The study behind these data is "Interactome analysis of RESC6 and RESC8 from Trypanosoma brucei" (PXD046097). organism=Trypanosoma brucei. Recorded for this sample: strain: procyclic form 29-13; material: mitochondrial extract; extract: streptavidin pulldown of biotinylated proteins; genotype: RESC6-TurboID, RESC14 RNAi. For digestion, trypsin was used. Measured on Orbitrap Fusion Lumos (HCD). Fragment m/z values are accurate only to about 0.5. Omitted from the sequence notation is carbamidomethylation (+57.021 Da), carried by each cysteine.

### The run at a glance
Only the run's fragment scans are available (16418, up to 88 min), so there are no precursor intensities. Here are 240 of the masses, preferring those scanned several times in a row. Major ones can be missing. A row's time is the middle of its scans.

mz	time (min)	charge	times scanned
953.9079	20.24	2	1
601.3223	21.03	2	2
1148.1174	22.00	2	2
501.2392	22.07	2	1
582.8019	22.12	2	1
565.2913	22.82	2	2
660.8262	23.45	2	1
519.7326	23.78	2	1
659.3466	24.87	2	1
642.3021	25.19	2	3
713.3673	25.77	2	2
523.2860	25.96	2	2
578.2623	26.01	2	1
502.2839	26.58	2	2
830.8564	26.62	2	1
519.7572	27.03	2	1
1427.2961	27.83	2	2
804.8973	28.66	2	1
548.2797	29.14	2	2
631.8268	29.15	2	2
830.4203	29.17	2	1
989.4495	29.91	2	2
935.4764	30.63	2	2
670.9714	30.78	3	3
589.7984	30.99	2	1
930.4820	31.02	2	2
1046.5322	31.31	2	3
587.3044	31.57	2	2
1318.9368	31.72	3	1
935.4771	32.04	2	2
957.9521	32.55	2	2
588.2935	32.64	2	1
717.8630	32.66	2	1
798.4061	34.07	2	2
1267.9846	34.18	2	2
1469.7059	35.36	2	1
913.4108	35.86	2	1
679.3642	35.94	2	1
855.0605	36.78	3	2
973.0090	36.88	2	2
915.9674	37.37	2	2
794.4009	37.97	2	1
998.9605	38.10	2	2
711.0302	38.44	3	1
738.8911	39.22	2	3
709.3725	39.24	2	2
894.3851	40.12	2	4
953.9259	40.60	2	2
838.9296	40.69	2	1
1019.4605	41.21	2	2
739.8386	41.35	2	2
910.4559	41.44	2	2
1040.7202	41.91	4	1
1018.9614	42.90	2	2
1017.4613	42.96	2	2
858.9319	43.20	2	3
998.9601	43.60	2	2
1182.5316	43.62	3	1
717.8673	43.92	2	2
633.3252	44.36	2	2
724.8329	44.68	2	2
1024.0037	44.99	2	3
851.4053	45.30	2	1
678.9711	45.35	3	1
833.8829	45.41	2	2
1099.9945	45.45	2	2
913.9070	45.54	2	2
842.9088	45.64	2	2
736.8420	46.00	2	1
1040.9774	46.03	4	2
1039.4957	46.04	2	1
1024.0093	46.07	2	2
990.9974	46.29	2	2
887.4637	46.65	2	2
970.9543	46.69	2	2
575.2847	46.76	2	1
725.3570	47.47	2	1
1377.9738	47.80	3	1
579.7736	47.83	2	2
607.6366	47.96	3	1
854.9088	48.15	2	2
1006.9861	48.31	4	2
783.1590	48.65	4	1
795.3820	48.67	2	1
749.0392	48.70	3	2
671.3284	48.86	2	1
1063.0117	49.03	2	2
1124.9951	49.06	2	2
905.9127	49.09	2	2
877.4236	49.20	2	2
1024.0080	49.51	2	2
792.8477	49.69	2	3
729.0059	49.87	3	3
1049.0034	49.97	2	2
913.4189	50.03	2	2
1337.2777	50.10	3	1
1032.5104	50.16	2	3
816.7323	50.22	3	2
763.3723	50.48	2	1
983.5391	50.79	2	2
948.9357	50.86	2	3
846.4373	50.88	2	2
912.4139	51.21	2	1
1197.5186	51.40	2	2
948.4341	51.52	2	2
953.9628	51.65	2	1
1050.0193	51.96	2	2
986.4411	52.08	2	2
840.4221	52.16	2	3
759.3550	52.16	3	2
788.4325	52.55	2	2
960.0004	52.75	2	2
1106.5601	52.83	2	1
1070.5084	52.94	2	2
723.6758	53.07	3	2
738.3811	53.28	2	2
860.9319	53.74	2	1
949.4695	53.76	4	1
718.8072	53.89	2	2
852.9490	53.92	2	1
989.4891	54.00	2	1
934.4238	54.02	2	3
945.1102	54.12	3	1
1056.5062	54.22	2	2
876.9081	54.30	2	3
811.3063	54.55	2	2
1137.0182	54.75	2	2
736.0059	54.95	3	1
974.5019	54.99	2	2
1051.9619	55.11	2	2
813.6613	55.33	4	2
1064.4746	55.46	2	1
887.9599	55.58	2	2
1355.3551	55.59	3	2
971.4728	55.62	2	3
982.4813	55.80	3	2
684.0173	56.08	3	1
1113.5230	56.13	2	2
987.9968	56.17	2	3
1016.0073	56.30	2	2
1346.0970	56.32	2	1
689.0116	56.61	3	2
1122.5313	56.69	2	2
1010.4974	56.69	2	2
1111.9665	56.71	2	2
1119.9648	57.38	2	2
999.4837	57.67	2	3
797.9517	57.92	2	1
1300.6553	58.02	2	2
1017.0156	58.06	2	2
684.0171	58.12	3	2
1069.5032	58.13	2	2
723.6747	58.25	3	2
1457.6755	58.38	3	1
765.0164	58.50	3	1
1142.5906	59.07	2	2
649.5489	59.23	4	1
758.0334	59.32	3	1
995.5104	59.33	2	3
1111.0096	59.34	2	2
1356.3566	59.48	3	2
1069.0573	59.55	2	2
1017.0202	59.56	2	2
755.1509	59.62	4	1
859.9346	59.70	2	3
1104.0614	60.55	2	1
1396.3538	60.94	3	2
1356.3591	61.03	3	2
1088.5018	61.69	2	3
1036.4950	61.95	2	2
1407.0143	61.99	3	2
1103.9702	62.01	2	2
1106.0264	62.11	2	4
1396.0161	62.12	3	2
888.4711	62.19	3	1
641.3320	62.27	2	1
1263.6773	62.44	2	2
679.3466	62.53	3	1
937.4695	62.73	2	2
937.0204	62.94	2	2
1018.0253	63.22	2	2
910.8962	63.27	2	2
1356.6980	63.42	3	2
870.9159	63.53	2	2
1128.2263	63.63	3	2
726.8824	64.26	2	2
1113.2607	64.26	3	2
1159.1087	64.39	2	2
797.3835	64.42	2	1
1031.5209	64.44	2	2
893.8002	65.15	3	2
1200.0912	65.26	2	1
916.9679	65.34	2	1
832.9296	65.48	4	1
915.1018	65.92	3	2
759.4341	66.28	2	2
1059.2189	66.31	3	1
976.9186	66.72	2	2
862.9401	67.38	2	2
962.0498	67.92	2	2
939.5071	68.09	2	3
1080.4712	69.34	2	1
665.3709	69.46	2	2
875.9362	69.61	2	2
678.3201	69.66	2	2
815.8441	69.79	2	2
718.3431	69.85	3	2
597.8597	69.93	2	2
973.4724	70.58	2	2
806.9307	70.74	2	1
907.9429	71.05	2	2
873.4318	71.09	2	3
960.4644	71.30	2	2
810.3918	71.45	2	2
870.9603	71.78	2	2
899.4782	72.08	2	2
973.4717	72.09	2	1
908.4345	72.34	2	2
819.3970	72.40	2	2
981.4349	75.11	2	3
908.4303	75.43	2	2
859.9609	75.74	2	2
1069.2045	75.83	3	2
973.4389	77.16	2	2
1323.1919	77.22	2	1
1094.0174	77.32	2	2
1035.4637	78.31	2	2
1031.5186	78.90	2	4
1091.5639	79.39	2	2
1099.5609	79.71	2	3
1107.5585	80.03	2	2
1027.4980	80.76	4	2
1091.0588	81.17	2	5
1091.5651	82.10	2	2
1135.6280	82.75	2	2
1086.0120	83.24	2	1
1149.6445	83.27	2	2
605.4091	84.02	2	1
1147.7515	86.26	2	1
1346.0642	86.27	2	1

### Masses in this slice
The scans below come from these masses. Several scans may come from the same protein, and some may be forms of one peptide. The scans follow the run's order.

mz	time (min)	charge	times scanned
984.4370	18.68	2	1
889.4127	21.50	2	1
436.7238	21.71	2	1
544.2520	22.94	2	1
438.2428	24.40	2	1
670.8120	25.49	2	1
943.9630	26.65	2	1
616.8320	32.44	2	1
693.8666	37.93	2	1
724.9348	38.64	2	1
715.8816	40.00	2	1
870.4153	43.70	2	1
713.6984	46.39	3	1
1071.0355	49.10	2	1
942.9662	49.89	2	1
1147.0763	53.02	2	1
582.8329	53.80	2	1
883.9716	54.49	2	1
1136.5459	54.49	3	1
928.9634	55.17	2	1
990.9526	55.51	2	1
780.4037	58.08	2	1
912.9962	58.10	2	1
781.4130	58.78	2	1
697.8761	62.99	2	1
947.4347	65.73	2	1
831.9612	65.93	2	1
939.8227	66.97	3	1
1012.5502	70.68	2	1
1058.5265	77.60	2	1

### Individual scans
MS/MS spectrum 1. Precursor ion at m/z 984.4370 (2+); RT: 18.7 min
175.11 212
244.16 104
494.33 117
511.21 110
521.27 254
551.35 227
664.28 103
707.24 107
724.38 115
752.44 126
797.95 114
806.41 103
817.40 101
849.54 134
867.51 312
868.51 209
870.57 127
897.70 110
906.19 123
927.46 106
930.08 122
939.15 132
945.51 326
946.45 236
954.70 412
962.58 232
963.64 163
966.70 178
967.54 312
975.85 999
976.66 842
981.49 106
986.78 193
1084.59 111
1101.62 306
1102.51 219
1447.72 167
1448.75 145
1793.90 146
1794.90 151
Fragment ions:
175.11	y(1)+ +R
521.27	y(4)+ +CGE
707.24	y(6)+ +GE
945.51	y(8)+ +HT
1101.62	y(9)+ +R
551.35	y(9)++
806.41	y(13)++
244.16	b(3)+ +AAT
494.33	b(5)+ +LH
752.44	b(7)+ +EE
867.51	b(8)+ +D
1447.72	b(13)+
1793.90	b(16)+ +CGE
897.70	b(16)++
927.46	y(8)-H2O+
1084.59	y(9)-NH3+
849.54	b(8)-H2O+
724.38	a(7)+ or b(13)++
975.85	p-H2O++
868.51	b(8)+ 13C
946.45	y(8)+ 13C
1102.51	y(9)+ 13C
1448.75	b(13)+ 13C
1794.90	b(16)+ 13C
Rank 1: AATLHEEDRHTGECGER
ID confidence: 0.99
From: Uncharacterized protein (Tb11.02.5780, Q384M7)

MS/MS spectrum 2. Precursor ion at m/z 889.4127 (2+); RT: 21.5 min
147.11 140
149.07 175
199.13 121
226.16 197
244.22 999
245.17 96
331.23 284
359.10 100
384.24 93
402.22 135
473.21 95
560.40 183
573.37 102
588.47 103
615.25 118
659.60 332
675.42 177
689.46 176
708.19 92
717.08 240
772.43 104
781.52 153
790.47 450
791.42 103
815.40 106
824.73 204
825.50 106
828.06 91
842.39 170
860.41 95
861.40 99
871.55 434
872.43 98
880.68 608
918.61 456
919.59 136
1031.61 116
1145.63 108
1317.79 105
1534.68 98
Fragment ions:
147.11	y(1)+ +K
244.22	y(2)+ +P
331.23	y(3)+ +S
402.22	y(4)+ +A
473.21	y(5)+ +A
560.40	y(6)+ +S
689.46	y(7)+ +E
790.47	y(8)+ +T
918.61	y(9)+ +K
1031.61	y(10)+ +I
1145.63	y(11)+ +N
573.37	y(11)++
1317.79	y(13)+ +GD
659.60	y(13)++
717.08	y(14)++ +D
781.52	y(15)++ +E
860.41	b(8)+
1534.68	b(15)+
226.16	y(2)-H2O+
384.24	y(4)-H2O+
199.13	b(2)-H2O+
615.25	b(6)-H2O+
842.39	b(8)-H2O+
772.43	y(8)-H2O+ or y(15)-H2O++
880.68	p-H2O++
791.42	y(8)+ 13C
919.59	y(9)+ 13C
Rank 1: ESEDGDNIKTESAASPK
ID confidence: 0.99
From: Metalloprotease, putative (Tb11.01.6360, Q381W2)

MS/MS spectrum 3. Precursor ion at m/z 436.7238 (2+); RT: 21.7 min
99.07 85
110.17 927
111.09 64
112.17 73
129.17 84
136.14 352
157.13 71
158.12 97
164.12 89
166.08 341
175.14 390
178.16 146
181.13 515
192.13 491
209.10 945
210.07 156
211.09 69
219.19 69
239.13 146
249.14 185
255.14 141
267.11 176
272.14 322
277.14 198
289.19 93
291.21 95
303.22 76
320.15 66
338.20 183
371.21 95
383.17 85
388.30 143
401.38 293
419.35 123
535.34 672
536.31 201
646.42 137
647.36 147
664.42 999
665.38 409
Fragment ions:
175.14	y(1)+ +R
289.19	y(2)+ +N
388.30	y(3)+ +V
535.34	y(4)+ +F
664.42	y(5)+ +E
401.38	y(6)++ +H
209.10	b(2)+ +AH
338.20	b(3)+ +E
157.13	y(1)-H2O+
158.12	y(1)-NH3+
272.14	y(2)-NH3+
371.21	y(3)-NH3+
646.42	y(5)-H2O+
647.36	y(5)-NH3+
320.15	b(3)-H2O+
181.13	a(2)+
110.17	H immonium
536.31	y(4)+ 13C
665.38	y(5)+ 13C
Rank 1: AHEFVNR
ID confidence: 0.99
From: Uncharacterized protein (Tb08.29H22.400, Q57W10)

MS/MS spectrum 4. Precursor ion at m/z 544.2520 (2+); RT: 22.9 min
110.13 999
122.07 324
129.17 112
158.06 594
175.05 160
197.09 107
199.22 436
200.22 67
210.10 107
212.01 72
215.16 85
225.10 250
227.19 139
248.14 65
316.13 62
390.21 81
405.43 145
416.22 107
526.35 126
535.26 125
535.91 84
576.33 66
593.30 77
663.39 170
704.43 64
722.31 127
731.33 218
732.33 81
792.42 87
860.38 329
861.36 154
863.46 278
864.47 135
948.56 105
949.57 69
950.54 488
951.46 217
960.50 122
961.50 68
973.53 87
Fragment ions:
175.05	y(1)+ +R
390.21	y(4)+ +GTG
576.33	y(5)+ +W
663.39	y(6)+ +S
792.42	y(7)+ +E
863.46	y(8)+ +A
950.54	y(9)+ +S
225.10	b(2)+ +HS
215.16	y(2)-NH3+
316.13	y(3)-NH3+
197.09	a(2)+
535.26	p-H2O++
864.47	y(8)+ 13C
951.46	y(9)+ 13C
Rank 1: HSAESWGTGR
ID confidence: 0.99
From: 60S ribosomal protein L4 (Tb03.48K5.830, Q582N2)

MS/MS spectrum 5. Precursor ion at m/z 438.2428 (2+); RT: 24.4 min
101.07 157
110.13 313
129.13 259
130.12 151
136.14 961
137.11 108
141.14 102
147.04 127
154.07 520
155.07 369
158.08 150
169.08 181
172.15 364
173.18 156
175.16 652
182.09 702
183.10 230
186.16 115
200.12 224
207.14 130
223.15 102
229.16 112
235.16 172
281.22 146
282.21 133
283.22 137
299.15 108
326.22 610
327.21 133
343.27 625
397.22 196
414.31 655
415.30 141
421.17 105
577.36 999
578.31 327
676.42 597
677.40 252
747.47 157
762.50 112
Fragment ions:
175.16	y(1)+ +R
343.27	y(3)+ +PA
414.31	y(4)+ +A
577.36	y(5)+ +Y
676.42	y(6)+ +V
747.47	y(7)+ +A
200.12	b(2)+ +QA
299.15	b(3)+ +V
158.08	y(1)-NH3+
229.16	y(2)-NH3+
326.22	y(3)-NH3+
397.22	y(4)-NH3+
182.09	b(2)-H2O+
281.22	b(3)-H2O+
101.07	a(1)+
172.15	a(2)+
136.14	Y immonium
415.30	y(4)+ 13C
578.31	y(5)+ 13C
677.40	y(6)+ 13C
Rank 1: QAVYAPAR
ID confidence: 0.99
From: Mitochondrial carrier protein, putative (Tb10.389.0690, Q388W2)

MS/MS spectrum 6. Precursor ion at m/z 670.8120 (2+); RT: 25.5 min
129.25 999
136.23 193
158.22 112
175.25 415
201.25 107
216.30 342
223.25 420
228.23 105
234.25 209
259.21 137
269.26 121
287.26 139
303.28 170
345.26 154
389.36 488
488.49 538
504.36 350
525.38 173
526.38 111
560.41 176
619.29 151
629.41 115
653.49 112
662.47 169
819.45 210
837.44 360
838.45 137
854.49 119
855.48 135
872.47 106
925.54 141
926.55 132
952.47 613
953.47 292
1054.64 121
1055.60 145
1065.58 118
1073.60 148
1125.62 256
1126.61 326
Fragment ions:
175.25	y(1)+ +R
389.36	y(3)+ +LT
504.36	y(4)+ +D
619.29	y(5)+ +D
488.49	y(8)++ +RAE
837.44	b(7)+
952.47	b(8)+ +D
1065.58	b(9)+ +L
158.22	y(1)-NH3+
259.21	y(2)-NH3+
1073.60	y(9)-NH3+
223.25	a(2)+
819.45	y(7)+ or b(7)-H2O+
136.23	Y immonium
838.45	b(7)+ 13C
953.47	b(8)+ 13C
Rank 1: SYDRAEDDLTR
ID confidence: 0.99
From: Uncharacterized protein (Tb08.29H22.400, Q57W10)

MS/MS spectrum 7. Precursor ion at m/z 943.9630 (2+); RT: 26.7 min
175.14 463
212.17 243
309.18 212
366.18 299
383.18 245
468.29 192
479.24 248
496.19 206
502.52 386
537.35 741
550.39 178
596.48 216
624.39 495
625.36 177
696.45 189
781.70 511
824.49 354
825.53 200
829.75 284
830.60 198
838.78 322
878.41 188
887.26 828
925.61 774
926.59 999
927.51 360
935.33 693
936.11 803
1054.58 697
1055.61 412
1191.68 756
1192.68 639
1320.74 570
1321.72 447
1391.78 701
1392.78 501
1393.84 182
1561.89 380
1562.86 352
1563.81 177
Fragment ions:
175.14	y(1)+ +R
537.35	y(4)+ +PQH
624.39	y(5)+ +S
824.49	y(7)+ +SL
925.61	y(8)+ +T
1054.58	y(9)+ +E
1191.68	y(10)+ +H
596.48	y(10)++
1320.74	y(11)+ +E
1391.78	y(12)+ +A
1561.89	y(14)+ +GL
781.70	y(14)++
838.78	y(15)++ +N
887.26	y(16)++ +P
212.17	b(2)+ +NP
383.18	b(4)+ +NG
496.19	b(5)+ +L
696.45	b(7)+ +AE
829.75	y(15)-H2O++
309.18	b(3)-NH3+
366.18	b(4)-NH3+
479.24	b(5)-NH3+
550.39	b(6)-NH3+
468.29	a(5)+
935.33	p-H2O++
625.36	y(5)+ 13C
825.53	y(7)+ 13C
1055.61	y(9)+ 13C
1192.68	y(10)+ 13C
1321.72	y(11)+ 13C
1392.78	y(12)+ 13C
1562.86	y(14)+ 13C
Rank 1: NPNGLAEHETSLSPQHR
ID confidence: 0.99
From: Uncharacterized protein (Tb07.27E10.650, Q57ZF6)

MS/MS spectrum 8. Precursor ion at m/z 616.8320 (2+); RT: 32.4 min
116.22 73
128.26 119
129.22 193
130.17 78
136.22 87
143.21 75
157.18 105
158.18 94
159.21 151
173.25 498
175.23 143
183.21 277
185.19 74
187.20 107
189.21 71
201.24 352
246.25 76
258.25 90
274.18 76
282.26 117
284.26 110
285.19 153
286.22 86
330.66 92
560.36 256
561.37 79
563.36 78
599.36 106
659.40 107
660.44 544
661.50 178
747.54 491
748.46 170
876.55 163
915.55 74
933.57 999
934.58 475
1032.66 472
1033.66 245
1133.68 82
Fragment ions:
175.23	y(1)+ +R
563.36	y(5)+
660.44	y(6)+ +P
330.66	y(6)++
747.54	y(7)+ +S
876.55	y(8)+ +E
933.57	y(9)+ +G
1032.66	y(10)+ +V
1133.68	y(11)+ +T
201.24	b(2)+ +VT
157.18	y(1)-H2O+
915.55	y(9)-H2O+
183.21	b(2)-H2O+
282.26	b(3)-H2O+
173.25	a(2)+
661.50	y(6)+ 13C
748.46	y(7)+ 13C
934.58	y(9)+ 13C
1033.66	y(10)+ 13C
Rank 1: VTVGESPSLTSR
ID confidence: 0.99
From: Uncharacterized protein (Tb07.27E10.650, Q57ZF6)

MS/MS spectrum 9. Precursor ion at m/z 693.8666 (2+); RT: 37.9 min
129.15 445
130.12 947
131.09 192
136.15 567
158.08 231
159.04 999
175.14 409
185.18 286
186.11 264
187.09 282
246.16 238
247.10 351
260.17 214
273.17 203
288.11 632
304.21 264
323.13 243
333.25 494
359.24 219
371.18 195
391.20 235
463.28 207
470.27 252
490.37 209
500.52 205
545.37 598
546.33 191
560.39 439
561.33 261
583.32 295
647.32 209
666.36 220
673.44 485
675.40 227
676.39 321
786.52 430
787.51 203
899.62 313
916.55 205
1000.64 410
Fragment ions:
175.14	y(1)+ +R
333.25	y(3)+ +GT
545.37	y(5)+ +PD
673.44	y(6)+ +K
786.52	y(7)+ +L
899.62	y(8)+ +L
1000.64	y(9)+ +T
288.11	b(3)+ +N[Deamidated]GD
158.08	y(1)-NH3+
470.27	b(5)-H2O+
583.32	b(6)-H2O+
260.17	a(3)+
359.24	a(4)+
546.33	y(5)+ 13C
787.51	y(7)+ 13C
Rank 1: N[Deamidated]GDVTLLKPDGTR
ID confidence: 0.95
From: Manganese/iron superoxide dismutase C-terminal domain-containing protein (Tb04.26G5.610, Q585I1)

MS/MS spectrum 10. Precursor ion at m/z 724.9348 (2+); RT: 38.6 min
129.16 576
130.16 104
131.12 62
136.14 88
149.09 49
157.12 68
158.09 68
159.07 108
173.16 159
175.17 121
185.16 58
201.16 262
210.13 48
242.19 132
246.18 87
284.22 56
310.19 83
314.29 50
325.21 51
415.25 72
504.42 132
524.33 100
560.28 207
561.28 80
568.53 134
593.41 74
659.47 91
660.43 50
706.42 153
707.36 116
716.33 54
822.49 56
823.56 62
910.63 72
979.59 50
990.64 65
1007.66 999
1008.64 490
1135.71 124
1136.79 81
Fragment ions:
175.17	y(1)+ +R
524.33	y(4)+ +HVL
823.56	y(7)+ +VAE
910.63	y(8)+ +S
1007.66	y(9)+ +P
504.42	y(9)++
1135.71	y(10)+ +K
568.53	y(10)++
201.16	b(2)+ +SL
314.29	b(3)+ +I
157.12	y(1)-H2O+
706.42	y(6)-H2O+
990.64	y(9)-NH3+
173.16	a(2)+
1008.64	y(9)+ 13C
1136.79	y(10)+ 13C
Rank 1: SLIKPSVAEHVLR
ID confidence: 0.99
From: Endonuclease/exonuclease/phosphatase domain-containing protein (Tb09.160.2280, Q38FG5)

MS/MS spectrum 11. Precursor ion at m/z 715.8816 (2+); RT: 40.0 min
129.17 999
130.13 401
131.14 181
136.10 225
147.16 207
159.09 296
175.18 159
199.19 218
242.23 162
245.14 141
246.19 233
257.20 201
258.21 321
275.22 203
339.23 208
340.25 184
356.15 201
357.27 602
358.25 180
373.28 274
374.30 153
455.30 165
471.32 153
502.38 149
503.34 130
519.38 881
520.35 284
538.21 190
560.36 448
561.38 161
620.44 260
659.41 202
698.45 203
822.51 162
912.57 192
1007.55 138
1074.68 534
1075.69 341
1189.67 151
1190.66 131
Fragment ions:
147.16	y(1)+ +K
275.22	y(2)+ +Q
519.38	y(4)+ +PF
620.44	y(5)+ +T
1074.68	y(9)+
1189.67	y(10)+ +D
242.23	b(2)+ +KL
357.27	b(3)+ +D
912.57	b(8)+
129.17	y(1)-H2O+
257.20	y(2)-H2O+
258.21	y(2)-NH3+
502.38	y(4)-NH3+
339.23	b(3)-H2O+
358.25	b(3)+ 13C
520.35	y(4)+ 13C
1075.69	y(9)+ 13C
1190.66	y(10)+ 13C
Rank 1: KLDPEEVTPFQK
ID confidence: 0.99
From: RNA-editing substrate-binding complex 8 protein HEAT repeats domain-containing protein (Tb10.6k15.0160, Q389W5)

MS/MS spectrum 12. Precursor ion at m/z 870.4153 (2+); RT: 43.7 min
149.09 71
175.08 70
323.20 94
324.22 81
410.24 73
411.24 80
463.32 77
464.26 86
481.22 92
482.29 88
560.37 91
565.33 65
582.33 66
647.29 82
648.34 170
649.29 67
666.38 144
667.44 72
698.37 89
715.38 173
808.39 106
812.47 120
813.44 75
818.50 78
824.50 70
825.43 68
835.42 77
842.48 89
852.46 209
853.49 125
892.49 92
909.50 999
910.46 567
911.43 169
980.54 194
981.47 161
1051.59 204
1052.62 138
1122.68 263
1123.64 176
Fragment ions:
175.08	y(1)+ +R
715.38	y(5)+
812.47	y(6)+ +P
909.50	y(7)+ +P
980.54	y(8)+ +A
1051.59	y(9)+ +A
698.37	y(5)-NH3+
892.49	y(7)-NH3+
1122.68	y(10)+ or b(13)+
910.46	y(7)+ 13C
1052.62	y(9)+ 13C
Rank 1: AESSGSVAAAPPPPWCR
ID confidence: 0.90
From: Manganese/iron superoxide dismutase C-terminal domain-containing protein (Tb04.26G5.610, Q585I1)

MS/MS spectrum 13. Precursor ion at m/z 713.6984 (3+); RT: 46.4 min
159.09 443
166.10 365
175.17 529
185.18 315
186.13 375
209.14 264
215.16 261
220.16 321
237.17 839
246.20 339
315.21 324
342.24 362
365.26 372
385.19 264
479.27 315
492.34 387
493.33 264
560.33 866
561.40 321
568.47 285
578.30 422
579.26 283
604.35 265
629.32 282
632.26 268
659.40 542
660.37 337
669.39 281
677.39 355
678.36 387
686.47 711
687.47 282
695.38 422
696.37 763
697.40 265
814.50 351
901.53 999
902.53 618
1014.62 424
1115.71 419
Fragment ions:
175.17	y(1)+ +R
492.34	y(4)+ +GIF
629.32	y(5)+ +H
315.21	y(5)++
686.47	y(6)+ +G
814.50	y(7)+ +Q
901.53	y(8)+ +S
1014.62	y(9)+ +I
1115.71	y(10)+ +T
237.17	b(2)+ +VH
365.26	b(3)+ +Q
479.27	b(4)+ +N
578.30	b(5)+ +V
677.39	b(6)+ +V
669.39	y(6)-NH3+
560.33	b(5)-H2O+
659.40	b(6)-H2O+
209.14	a(2)+
561.40	b(5)-H2O+ 13C
687.47	y(6)+ 13C
902.53	y(8)+ 13C
Rank 1: VHQNVVESMTISQGHGIFR
ID confidence: 0.99
From: Oxidoreductase, putative (Tb09.160.5260, Q38EM5)

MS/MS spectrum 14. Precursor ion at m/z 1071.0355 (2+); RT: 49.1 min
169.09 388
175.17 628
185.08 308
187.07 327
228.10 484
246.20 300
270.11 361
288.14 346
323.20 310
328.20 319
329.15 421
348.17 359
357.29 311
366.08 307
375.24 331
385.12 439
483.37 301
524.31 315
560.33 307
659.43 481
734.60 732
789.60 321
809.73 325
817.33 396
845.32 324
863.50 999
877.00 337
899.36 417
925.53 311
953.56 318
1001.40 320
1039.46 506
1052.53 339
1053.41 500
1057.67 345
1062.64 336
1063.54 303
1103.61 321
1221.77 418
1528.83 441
Fragment ions:
175.17	y(1)+ +R
288.14	y(2)+ +L
734.60	y(6)+
863.50	y(7)+ +E
1221.77	y(11)+
270.11	b(3)+ +VAV
357.29	b(4)+ +S
659.43	b(8)+
483.37	b(6)-H2O+
Rank 1: VAVSSGSACTSASLEPSYVLR
ID confidence: 0.90
From: cysteine desulfurase (Tb11.55.0013, Q386Y7)

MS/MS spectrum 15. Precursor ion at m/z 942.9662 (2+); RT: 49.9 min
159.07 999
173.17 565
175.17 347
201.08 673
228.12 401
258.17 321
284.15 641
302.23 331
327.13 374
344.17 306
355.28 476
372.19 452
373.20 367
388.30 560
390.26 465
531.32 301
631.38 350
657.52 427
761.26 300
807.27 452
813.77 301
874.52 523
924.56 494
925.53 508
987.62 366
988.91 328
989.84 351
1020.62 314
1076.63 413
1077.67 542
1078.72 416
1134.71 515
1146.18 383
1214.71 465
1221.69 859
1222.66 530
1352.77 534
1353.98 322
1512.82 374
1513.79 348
Fragment ions:
388.30	y(3)+ +LKK
631.38	y(6)+ +GAD
874.52	y(8)+ +NE
987.62	y(9)+ +I
1134.71	y(10)+ +F
1221.69	y(11)+ +S
1352.77	y(12)+ +M
1512.82	y(13)+ +C
201.08	b(2)+ +SL
302.23	b(3)+ +T
284.15	b(3)-H2O+
355.28	b(4)-H2O+
173.17	a(2)+
1222.66	y(11)+ 13C
1513.79	y(13)+ 13C
Rank 1: SLTACMSFINEGADLKK
ID confidence: 0.99
From: Uncharacterized protein (Tb08.29H22.400, Q57W10)

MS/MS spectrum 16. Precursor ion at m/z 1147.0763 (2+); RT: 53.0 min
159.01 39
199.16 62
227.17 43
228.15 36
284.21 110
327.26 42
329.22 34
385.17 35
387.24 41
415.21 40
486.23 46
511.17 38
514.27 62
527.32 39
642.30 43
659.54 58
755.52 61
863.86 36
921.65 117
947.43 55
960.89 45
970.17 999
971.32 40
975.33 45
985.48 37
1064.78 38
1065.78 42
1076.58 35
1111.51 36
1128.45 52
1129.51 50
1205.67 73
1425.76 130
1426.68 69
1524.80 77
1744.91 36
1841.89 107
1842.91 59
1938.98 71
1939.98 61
Fragment ions:
947.43	y(9)+
1076.58	y(10)+ +E
1205.67	y(11)+ +E
1425.76	y(13)+ +GY
1524.80	y(14)+ +V
1744.91	y(16)+ +GY
1841.89	y(17)+ +P
921.65	y(17)++
1938.98	y(18)+ +P
970.17	y(18)++
227.17	b(2)+ +LI
284.21	b(3)+ +G
199.16	a(2)+
327.26	a(4)+
1426.68	y(13)+ 13C
1842.91	y(17)+ 13C
1939.98	y(18)+ 13C
Rank 1: LIGAPPGYVGYEEGGELTESVR
ID confidence: 0.90
From: ATP-dependent Clp protease subunit, heat shock protein 78 (HSP78), putative (10C8.315, Q587G1)

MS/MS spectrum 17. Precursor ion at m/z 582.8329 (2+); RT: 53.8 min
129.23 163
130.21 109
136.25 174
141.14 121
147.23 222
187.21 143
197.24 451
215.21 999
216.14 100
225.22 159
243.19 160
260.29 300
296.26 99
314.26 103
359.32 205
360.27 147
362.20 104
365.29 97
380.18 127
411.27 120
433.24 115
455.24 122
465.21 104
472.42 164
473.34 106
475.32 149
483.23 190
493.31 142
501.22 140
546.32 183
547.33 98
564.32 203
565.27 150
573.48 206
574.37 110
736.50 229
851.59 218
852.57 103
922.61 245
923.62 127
Fragment ions:
147.23	y(1)+ +K
260.29	y(2)+ +L
359.32	y(3)+ +V
472.42	y(4)+ +L
573.48	y(5)+ +T
736.50	y(6)+ +Y
851.59	y(7)+ +D
922.61	y(8)+ +A
243.19	b(2)+ +EL
314.26	b(3)+ +A
129.23	y(1)-H2O+
225.22	b(2)-H2O+
296.26	b(3)-H2O+
411.27	b(4)-H2O+
215.21	a(2)+
564.32	a(5)+
136.25	Y immonium
852.57	y(7)+ 13C
923.62	y(8)+ 13C
Rank 1: ELADYTLVLK
ID confidence: 0.99
From: Uncharacterized protein (Tb10.6k15.2510, Q38AG1)

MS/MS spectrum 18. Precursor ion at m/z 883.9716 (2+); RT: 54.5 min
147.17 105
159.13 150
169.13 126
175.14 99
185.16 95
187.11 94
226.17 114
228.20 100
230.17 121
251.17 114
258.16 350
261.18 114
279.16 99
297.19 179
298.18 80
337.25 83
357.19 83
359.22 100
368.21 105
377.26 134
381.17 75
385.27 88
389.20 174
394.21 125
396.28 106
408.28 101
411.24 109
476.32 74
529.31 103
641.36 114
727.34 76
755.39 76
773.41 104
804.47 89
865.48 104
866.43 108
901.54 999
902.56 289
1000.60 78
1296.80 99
Fragment ions:
147.17	y(1)+ +K
261.18	y(2)+ +N
804.47	y(7)+
901.54	y(8)+ +P
1000.60	y(9)+ +V
1296.80	y(12)+ +PQA
755.39	y(14)++ +VN
258.16	b(2)+ +AW
357.19	b(3)+ +V
866.43	b(8)+
230.17	a(2)+
159.13	W immonium
902.56	y(8)+ 13C
Rank 1: AWVNPQAVPPGEFLNK
ID confidence: 0.99
From: ATP-dependent Clp protease subunit, heat shock protein 78 (HSP78), putative (10C8.315, Q587G1)

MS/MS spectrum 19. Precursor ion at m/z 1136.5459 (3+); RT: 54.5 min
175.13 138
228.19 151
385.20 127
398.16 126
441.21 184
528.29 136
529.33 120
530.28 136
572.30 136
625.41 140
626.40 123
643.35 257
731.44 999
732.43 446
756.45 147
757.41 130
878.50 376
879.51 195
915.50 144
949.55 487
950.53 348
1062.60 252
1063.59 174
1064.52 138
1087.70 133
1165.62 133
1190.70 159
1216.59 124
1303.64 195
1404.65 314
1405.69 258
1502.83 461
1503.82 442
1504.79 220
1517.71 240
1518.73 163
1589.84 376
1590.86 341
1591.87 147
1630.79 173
Fragment ions:
175.13	y(1)+ +R
731.44	y(6)+
878.50	y(7)+ +F
949.55	y(8)+ +A
1062.60	y(9)+ +I
1190.70	y(10)+ +Q
1502.83	y(13)+ +PSQ
1589.84	y(14)+ +S
572.30	b(6)+
915.50	b(9)+ +EDV
1087.70	b(11)+ +TA
732.43	y(6)+ 13C
879.51	y(7)+ 13C
950.53	y(8)+ 13C
1063.59	y(9)+ 13C
1503.82	y(13)+ 13C
1590.86	y(14)+ 13C
Rank 1: LDASKGEDVTASGGDGASTVSPSQQIAFPWSADR
ID confidence: 0.90
From: Uncharacterized protein (Tb07.27E10.650, Q57ZF6)

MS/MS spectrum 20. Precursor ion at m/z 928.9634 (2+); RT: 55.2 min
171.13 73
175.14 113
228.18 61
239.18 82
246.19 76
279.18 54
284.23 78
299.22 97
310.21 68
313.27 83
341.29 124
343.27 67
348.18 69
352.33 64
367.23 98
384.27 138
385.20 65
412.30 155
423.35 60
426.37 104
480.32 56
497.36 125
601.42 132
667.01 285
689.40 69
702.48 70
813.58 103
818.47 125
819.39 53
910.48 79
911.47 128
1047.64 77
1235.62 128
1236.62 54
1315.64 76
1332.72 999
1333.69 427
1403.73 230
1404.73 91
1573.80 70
Fragment ions:
175.14	y(1)+ +R
246.19	y(2)+ +A
689.40	y(6)+
818.47	y(7)+ +E
1047.64	y(9)+ +ND
1235.62	y(11)+ +GM
1332.72	y(12)+ +P
667.01	y(12)++
1403.73	y(13)+ +A
702.48	y(13)++
1573.80	y(15)+ +GL
171.13	b(2)+ +GI
284.23	b(3)+ +L
341.29	b(4)+ +G
228.18	y(2)-H2O+
1315.64	y(12)-NH3+
313.27	a(4)+
426.37	a(5)+
497.36	a(6)+
819.39	y(7)+ 13C
1236.62	y(11)+ 13C
1333.69	y(12)+ 13C
1404.73	y(13)+ 13C
Rank 1: GILGLAPGMNDENLSEAR
ID confidence: 0.99
From: RNA-editing substrate-binding complex 8 protein HEAT repeats domain-containing protein (Tb10.6k15.0160, Q389W5)

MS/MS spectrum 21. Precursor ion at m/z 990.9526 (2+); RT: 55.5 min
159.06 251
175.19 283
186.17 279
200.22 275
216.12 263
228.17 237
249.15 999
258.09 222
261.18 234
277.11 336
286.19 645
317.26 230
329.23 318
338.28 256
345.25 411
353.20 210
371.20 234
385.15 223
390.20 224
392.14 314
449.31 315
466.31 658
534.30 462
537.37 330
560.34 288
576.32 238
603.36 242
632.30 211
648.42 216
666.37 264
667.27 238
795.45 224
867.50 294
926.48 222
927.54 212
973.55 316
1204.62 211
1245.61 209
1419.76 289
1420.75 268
Fragment ions:
175.19	y(2)+ +GV
338.28	y(3)+ +Y
466.31	y(4)+ +K
537.37	y(5)+ +A
666.37	y(6)+ +E
795.45	y(7)+ +E
926.48	y(8)+ +M
1204.62	y(10)+ +YD
1419.76	y(12)+ +SQ
277.11	b(2)+ +YL
392.14	b(3)+ +D
449.31	b(4)+ +G
648.42	y(6)-H2O+
249.15	a(2)+
534.30	a(5)+
1420.75	y(12)+ 13C
Rank 1: YLDGLSQYDMEEAKYGV
ID confidence: 0.99
From: Uncharacterized protein (Tb10.6k15.2510, Q38AG1)

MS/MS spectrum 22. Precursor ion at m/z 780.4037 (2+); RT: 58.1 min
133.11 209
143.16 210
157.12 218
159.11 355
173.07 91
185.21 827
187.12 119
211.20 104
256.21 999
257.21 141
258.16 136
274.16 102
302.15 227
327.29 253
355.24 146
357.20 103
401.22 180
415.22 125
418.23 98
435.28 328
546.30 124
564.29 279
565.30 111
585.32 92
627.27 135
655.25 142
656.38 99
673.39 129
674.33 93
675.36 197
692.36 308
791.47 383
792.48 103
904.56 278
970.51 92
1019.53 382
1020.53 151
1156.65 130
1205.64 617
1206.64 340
Fragment ions:
435.28	y(3)+ +CQK
564.29	y(4)+ +E
692.36	y(5)+ +Q
791.47	y(6)+ +V
904.56	y(7)+ +I
1019.53	y(8)+ +D
1205.64	y(9)+ +W
185.21	b(2)+ +LA
256.21	b(3)+ +A
355.24	b(4)+ +V
418.23	y(3)-NH3+
546.30	y(4)-H2O+
675.36	y(5)-NH3+
157.12	a(2)+
327.29	a(4)+
159.11	W immonium
565.30	y(4)+ 13C
792.48	y(6)+ 13C
1020.53	y(8)+ 13C
1206.64	y(9)+ 13C
Rank 1: LAAVWDIVQECQK
ID confidence: 0.99
From: RNA-editing substrate-binding complex 8 protein HEAT repeats domain-containing protein (Tb10.6k15.0160, Q389W5)

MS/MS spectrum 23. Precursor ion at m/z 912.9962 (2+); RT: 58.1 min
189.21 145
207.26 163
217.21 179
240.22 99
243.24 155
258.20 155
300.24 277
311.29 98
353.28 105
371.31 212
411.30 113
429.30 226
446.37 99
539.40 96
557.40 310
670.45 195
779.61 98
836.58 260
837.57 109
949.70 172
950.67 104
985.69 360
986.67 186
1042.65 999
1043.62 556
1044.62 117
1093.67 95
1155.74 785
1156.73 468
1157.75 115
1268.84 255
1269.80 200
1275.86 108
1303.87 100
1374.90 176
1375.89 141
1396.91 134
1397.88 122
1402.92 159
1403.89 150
Fragment ions:
207.26	y(2)+ +TS
985.69	y(9)+
1042.65	y(10)+ +G
1155.74	y(11)+ +L
1268.84	y(12)+ +I
1396.91	y(13)+ +Q
300.24	b(3)+ +ADI
429.30	b(4)+ +E
557.40	b(5)+ +Q
670.45	b(6)+ +I
1093.67	b(10)+
1303.87	b(12)+ +PI
1402.92	b(13)+ +V
189.21	y(2)-H2O+
411.30	b(4)-H2O+
539.40	b(5)-H2O+
1275.86	a(12)+
1374.90	a(13)+
986.67	y(9)+ 13C
1043.62	y(10)+ 13C
1156.73	y(11)+ 13C
1269.80	y(12)+ 13C
1397.88	y(13)+ 13C
1403.89	b(13)+ 13C
Rank 1: ADIEQILGPRPIVTDTS
ID confidence: 0.99
From: Metalloprotease, putative (Tb11.01.6360, Q381W2)

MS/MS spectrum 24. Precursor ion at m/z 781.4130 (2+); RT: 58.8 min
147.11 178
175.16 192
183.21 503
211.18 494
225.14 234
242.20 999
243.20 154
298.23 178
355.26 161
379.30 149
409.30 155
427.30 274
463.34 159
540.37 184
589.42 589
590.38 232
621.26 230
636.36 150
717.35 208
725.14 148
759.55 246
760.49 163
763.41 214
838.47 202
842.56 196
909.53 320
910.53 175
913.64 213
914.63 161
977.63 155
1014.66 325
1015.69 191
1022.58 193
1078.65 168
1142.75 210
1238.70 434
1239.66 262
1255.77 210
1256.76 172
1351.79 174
Fragment ions:
147.11	y(1)+ +K
636.36	y(5)+
838.47	y(7)+ +SD
909.53	y(8)+ +A
1022.58	y(9)+ +I
1238.70	y(11)+ +SE
1351.79	y(12)+ +L
725.14	y(13)++ +P
211.18	b(2)+ +IP
540.37	b(5)+ +LSE
242.20	y(2)-H2O+
183.21	a(2)+
910.53	y(8)+ 13C
1239.66	y(11)+ 13C
Rank 1: IPLSEIASDDNFLK
ID confidence: 0.99
From: Manganese/iron superoxide dismutase C-terminal domain-containing protein (Tb04.26G5.610, Q585I1)

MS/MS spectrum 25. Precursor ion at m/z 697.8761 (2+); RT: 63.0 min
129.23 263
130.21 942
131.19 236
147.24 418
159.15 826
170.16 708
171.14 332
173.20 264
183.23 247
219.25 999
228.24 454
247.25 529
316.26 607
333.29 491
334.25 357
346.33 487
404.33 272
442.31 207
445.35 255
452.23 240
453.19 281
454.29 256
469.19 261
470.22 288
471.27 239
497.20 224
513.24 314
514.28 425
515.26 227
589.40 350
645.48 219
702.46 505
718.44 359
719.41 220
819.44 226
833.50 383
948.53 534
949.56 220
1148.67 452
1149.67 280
Fragment ions:
147.24	y(1)+ +K
346.33	y(4)+ +AGA
445.35	y(5)+ +V
645.48	y(7)+ +SL
702.46	y(8)+ +G
833.50	y(9)+ +M
948.53	y(10)+ +D
1148.67	y(12)+ +SL
247.25	b(2)+ +VF
129.23	y(1)-H2O+
316.26	b(3)-H2O+
819.44	b(8)-H2O+
219.25	a(2)+
949.56	y(10)+ 13C
1149.67	y(12)+ 13C
Rank 1: VFSLDMGSLVAGAK
ID confidence: 0.99
From: ATP-dependent Clp protease subunit, heat shock protein 78 (HSP78), putative (10C8.315, Q587G1)

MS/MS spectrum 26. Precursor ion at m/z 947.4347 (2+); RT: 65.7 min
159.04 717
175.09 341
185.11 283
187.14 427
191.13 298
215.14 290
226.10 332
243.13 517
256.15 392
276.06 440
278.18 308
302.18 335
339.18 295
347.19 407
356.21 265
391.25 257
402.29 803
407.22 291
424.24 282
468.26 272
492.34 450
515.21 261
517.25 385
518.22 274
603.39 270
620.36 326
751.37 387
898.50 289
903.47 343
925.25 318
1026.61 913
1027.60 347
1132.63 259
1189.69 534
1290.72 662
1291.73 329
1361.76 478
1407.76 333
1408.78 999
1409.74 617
Fragment ions:
278.18	y(2)+ +MK
391.25	y(3)+ +I
492.34	y(4)+ +T
620.36	y(5)+ +Q
751.37	y(6)+ +M
898.50	y(7)+ +F
1026.61	y(9)+ +GA
1189.69	y(10)+ +Y
1290.72	y(11)+ +T
1361.76	y(12)+ +A
187.14	b(2)+ +SV
302.18	b(3)+ +D
925.25	b(9)+
603.39	y(5)-NH3+
515.21	b(5)-H2O+
159.04	a(2)+
1027.60	y(9)+ 13C
1291.73	y(11)+ 13C
Rank 1: SVDCAATYGAFMQTIMK
ID confidence: 0.99
From: Uncharacterized protein (Tb07.27E10.650, Q57ZF6)

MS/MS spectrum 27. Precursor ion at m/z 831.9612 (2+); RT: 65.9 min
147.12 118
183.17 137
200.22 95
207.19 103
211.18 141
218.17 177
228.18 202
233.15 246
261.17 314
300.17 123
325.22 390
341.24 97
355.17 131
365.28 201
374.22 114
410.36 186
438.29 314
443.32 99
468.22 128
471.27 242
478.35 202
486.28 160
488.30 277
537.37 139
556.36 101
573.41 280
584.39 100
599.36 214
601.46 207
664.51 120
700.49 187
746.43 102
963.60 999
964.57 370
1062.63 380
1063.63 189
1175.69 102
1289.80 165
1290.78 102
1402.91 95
Fragment ions:
147.12	y(1)+ +K
218.17	y(2)+ +A
365.28	y(3)+ +F
478.35	y(4)+ +L
664.51	y(6)+ +SV
963.60	y(9)+ +PSD
1062.63	y(10)+ +V
1175.69	y(11)+ +I
1289.80	y(12)+ +N
1402.91	y(13)+ +L
261.17	b(2)+ +YP
374.22	b(3)+ +L
488.30	b(4)+ +N
601.46	b(5)+ +I
700.49	b(6)+ +V
200.22	y(2)-H2O+
471.27	b(4)-NH3+
584.39	b(5)-NH3+
233.15	a(2)+
573.41	a(5)+
964.57	y(9)+ 13C
1063.63	y(10)+ 13C
1290.78	y(12)+ 13C
Rank 1: YPLNIVPSDSVLFAK
ID confidence: 0.99
From: Uncharacterized protein (Tb10.6k15.2510, Q38AG1)

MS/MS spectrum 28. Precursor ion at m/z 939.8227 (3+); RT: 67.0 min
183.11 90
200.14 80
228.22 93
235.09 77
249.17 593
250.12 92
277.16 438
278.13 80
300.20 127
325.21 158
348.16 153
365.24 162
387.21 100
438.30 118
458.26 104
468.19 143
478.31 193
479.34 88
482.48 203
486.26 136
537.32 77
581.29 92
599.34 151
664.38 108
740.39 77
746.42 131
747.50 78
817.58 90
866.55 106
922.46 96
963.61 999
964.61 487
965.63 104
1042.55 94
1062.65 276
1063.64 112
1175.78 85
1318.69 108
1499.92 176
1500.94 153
Compared with scan 27, this peptide measures about 1154.54 Da heavier. The peaks in common include scan 27's y(3)+, y(4)+, y(6)+, y(9)+, y(10)+ and y(11)+.
Fragment ions:
365.24	y(3)+ +FAK
183.11	y(3)++
478.31	y(4)+ +L
664.38	y(6)+ +SV
866.55	y(8)+ +SD
963.61	y(9)+ +P
482.48	y(9)++
1062.65	y(10)+ +V
1175.78	y(11)+ +I
1499.92	y(14)+ +PLN
277.16	b(2)+ +LY
348.16	b(3)+ +A
1318.69	b(11)+
200.14	y(2)-H2O+
922.46	b(8)-H2O+
249.17	a(2)+
964.61	y(9)+ 13C
1063.64	y(10)+ 13C
1500.94	y(14)+ 13C
Rank 1: LYASDFENSKYPLNIVPSDSVLFAK
ID confidence: 0.90
From: Uncharacterized protein (Tb10.6k15.2510, Q38AG1)

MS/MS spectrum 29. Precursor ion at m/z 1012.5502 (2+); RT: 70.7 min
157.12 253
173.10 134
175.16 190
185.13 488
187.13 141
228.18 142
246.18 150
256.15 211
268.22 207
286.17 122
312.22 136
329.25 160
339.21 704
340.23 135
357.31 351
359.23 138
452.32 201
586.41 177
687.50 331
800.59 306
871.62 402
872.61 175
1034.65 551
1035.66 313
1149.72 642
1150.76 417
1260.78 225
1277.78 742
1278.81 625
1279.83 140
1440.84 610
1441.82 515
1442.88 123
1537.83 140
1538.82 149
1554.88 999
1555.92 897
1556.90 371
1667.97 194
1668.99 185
Fragment ions:
175.16	y(1)+ +R
246.18	y(2)+ +A
359.23	y(3)+ +L
586.41	y(5)+ +NL
687.50	y(6)+ +T
800.59	y(7)+ +L
871.62	y(8)+ +A
1034.65	y(9)+ +Y
1149.72	y(10)+ +D
1277.78	y(11)+ +Q
1440.84	y(12)+ +Y
1554.88	y(13)+ +N
1667.97	y(14)+ +I
185.13	b(2)+ +AL
256.15	b(3)+ +A
357.31	b(4)+ +T
1260.78	y(11)-NH3+
1537.83	y(13)-NH3+
339.21	b(4)-H2O+
452.32	b(5)-H2O+
329.25	a(4)+
157.12	a(2)+ or y(1)-H2O+
228.18	y(2)-H2O+ or a(3)+
872.61	y(8)+ 13C
1035.66	y(9)+ 13C
1150.76	y(10)+ 13C
1278.81	y(11)+ 13C
1441.82	y(12)+ 13C
1538.82	y(13)-NH3+ 13C
1555.92	y(13)+ 13C
1668.99	y(14)+ 13C
Rank 1: ALATINYQDYALTNLLAR
ID confidence: 0.99
From: RNA-editing substrate-binding complex 8 protein HEAT repeats domain-containing protein (Tb10.6k15.0160, Q389W5)

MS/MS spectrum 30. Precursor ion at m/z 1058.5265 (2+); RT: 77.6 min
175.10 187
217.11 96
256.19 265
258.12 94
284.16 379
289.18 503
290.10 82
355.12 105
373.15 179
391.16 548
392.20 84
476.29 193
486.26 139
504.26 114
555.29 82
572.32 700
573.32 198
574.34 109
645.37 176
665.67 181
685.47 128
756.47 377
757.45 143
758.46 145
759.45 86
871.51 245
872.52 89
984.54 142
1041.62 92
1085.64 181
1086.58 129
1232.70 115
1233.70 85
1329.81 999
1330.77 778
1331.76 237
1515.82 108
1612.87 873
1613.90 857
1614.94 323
Fragment ions:
289.18	y(3)+ +GGR
572.32	y(6)+ +PAD
685.47	y(7)+ +I
756.47	y(8)+ +A
871.51	y(9)+ +D
984.54	y(10)+ +L
1085.64	y(11)+ +T
1232.70	y(12)+ +F
1329.81	y(13)+ +P
665.67	y(13)++
1515.82	y(14)+ +W
758.46	y(14)++
1612.87	y(15)+ +P
391.16	b(4)+
504.26	b(5)+ +I
555.29	y(6)-NH3+
258.12	b(3)-H2O+
373.15	b(4)-H2O+
486.26	b(5)-H2O+
476.29	a(5)+
175.10	b(2)+ or y(1)+
392.20	b(4)+ 13C
757.45	y(8)+ 13C
872.52	y(9)+ 13C
1086.58	y(11)+ 13C
1233.70	y(12)+ 13C
1330.77	y(13)+ 13C
1613.90	y(15)+ 13C
Rank 1: SSTDIPWPFTLDAIPADGGR
ID confidence: 0.99
From: Uncharacterized protein (Tb07.27E10.650, Q57ZF6)

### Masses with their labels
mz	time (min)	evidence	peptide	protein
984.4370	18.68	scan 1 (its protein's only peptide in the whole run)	AATLHEEDRHTGECGER	Uncharacterized protein (Q384M7) (rests on one peptide)
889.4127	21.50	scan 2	ESEDGDNIKTESAASPK	Metalloprotease, putative (Q381W2)
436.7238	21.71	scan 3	AHEFVNR	Tb08.29H22.400
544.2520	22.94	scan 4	HSAESWGTGR	Tb03.48K5.830
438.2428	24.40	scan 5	QAVYAPAR	Mitochondrial carrier protein, putative (Q388W2)
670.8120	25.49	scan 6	SYDRAEDDLTR	Tb08.29H22.400
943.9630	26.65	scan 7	NPNGLAEHETSLSPQHR	Tb07.27E10.650
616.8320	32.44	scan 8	VTVGESPSLTSR	Tb07.27E10.650
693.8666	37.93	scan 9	N[Deamidated]GDVTLLKPDGTR	Tb04.26G5.610
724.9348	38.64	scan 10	SLIKPSVAEHVLR	Endonuclease/exonuclease/phosphatase domain-containing protein (Q38FG5)
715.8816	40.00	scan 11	KLDPEEVTPFQK	RNA-editing substrate-binding complex 8 protein HEAT repeats domain-containing protein (Q389W5)
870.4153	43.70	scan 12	AESSGSVAAAPPPPWCR	Tb04.26G5.610
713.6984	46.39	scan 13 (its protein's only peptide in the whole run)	VHQNVVESMTISQGHGIFR	Oxidoreductase, putative (Q38EM5) (rests on one peptide)
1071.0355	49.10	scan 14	VAVSSGSACTSASLEPSYVLR	cysteine desulfurase (Q386Y7)
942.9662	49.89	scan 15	SLTACMSFINEGADLKK	Tb08.29H22.400
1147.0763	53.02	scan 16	LIGAPPGYVGYEEGGELTESVR	10C8.315
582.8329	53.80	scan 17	ELADYTLVLK	Uncharacterized protein (Q38AG1)
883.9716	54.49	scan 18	AWVNPQAVPPGEFLNK	10C8.315
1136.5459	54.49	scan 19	LDASKGEDVTASGGDGASTVSPSQQIAFPWSADR	Tb07.27E10.650
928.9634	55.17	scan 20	GILGLAPGMNDENLSEAR	RNA-editing substrate-binding complex 8 protein HEAT repeats domain-containing protein (Q389W5)
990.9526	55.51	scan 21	YLDGLSQYDMEEAKYGV	Uncharacterized protein (Q38AG1)
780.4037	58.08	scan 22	LAAVWDIVQECQK	RNA-editing substrate-binding complex 8 protein HEAT repeats domain-containing protein (Q389W5)
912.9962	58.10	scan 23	ADIEQILGPRPIVTDTS	Metalloprotease, putative (Q381W2)
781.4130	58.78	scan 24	IPLSEIASDDNFLK	Tb04.26G5.610
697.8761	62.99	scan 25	VFSLDMGSLVAGAK	10C8.315
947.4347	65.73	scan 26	SVDCAATYGAFMQTIMK	Tb07.27E10.650
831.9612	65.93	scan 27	YPLNIVPSDSVLFAK	Uncharacterized protein (Q38AG1)
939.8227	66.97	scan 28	LYASDFENSKYPLNIVPSDSVLFAK	Uncharacterized protein (Q38AG1)
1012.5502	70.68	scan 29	ALATINYQDYALTNLLAR	RNA-editing substrate-binding complex 8 protein HEAT repeats domain-containing protein (Q389W5)
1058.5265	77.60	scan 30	SSTDIPWPFTLDAIPADGGR	Tb07.27E10.650

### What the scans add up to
- Scans 2 and 23: 2 peptides of Metalloprotease, putative (Tb11.01.6360, Q381W2). These scans cover residues 380-396 and 661-677 of its 677 residues.
- Scans 3, 6 and 15: 3 peptides of Uncharacterized protein (Tb08.29H22.400, Q57W10). These scans cover residues 233-239, 301-317 and 340-350 of its 410 residues.
- Scans 7, 8, 19, 26 and 30: 5 peptides of Uncharacterized protein (Tb07.27E10.650, Q57ZF6). These scans cover residues 82-98, 149-182, 434-445, 531-547 and 631-650 of its 771 residues.
- Scans 9, 12 and 24: 3 peptides of Manganese/iron superoxide dismutase C-terminal domain-containing protein (Tb04.26G5.610, Q585I1). These scans cover residues 66-79, 198-214 and 376-388 of its 439 residues.
- Scans 11, 20, 22 and 29: 4 peptides of RNA-editing substrate-binding complex 8 protein HEAT repeats domain-containing protein (Tb10.6k15.0160, Q389W5). These scans cover residues 64-75, 146-158, 195-212 and 513-530 of its 574 residues.
- Scans 16, 18 and 25: 3 peptides of ATP-dependent Clp protease subunit, heat shock protein 78 (HSP78), putative (10C8.315, Q587G1). These scans cover residues 83-98, 172-185 and 582-603 of its 812 residues.
- Scans 17, 21, 27 and 28: 4 peptides of Uncharacterized protein (Tb10.6k15.2510, Q38AG1). These scans cover residues 27-51, 167-176 and 239-255 of its 255 residues.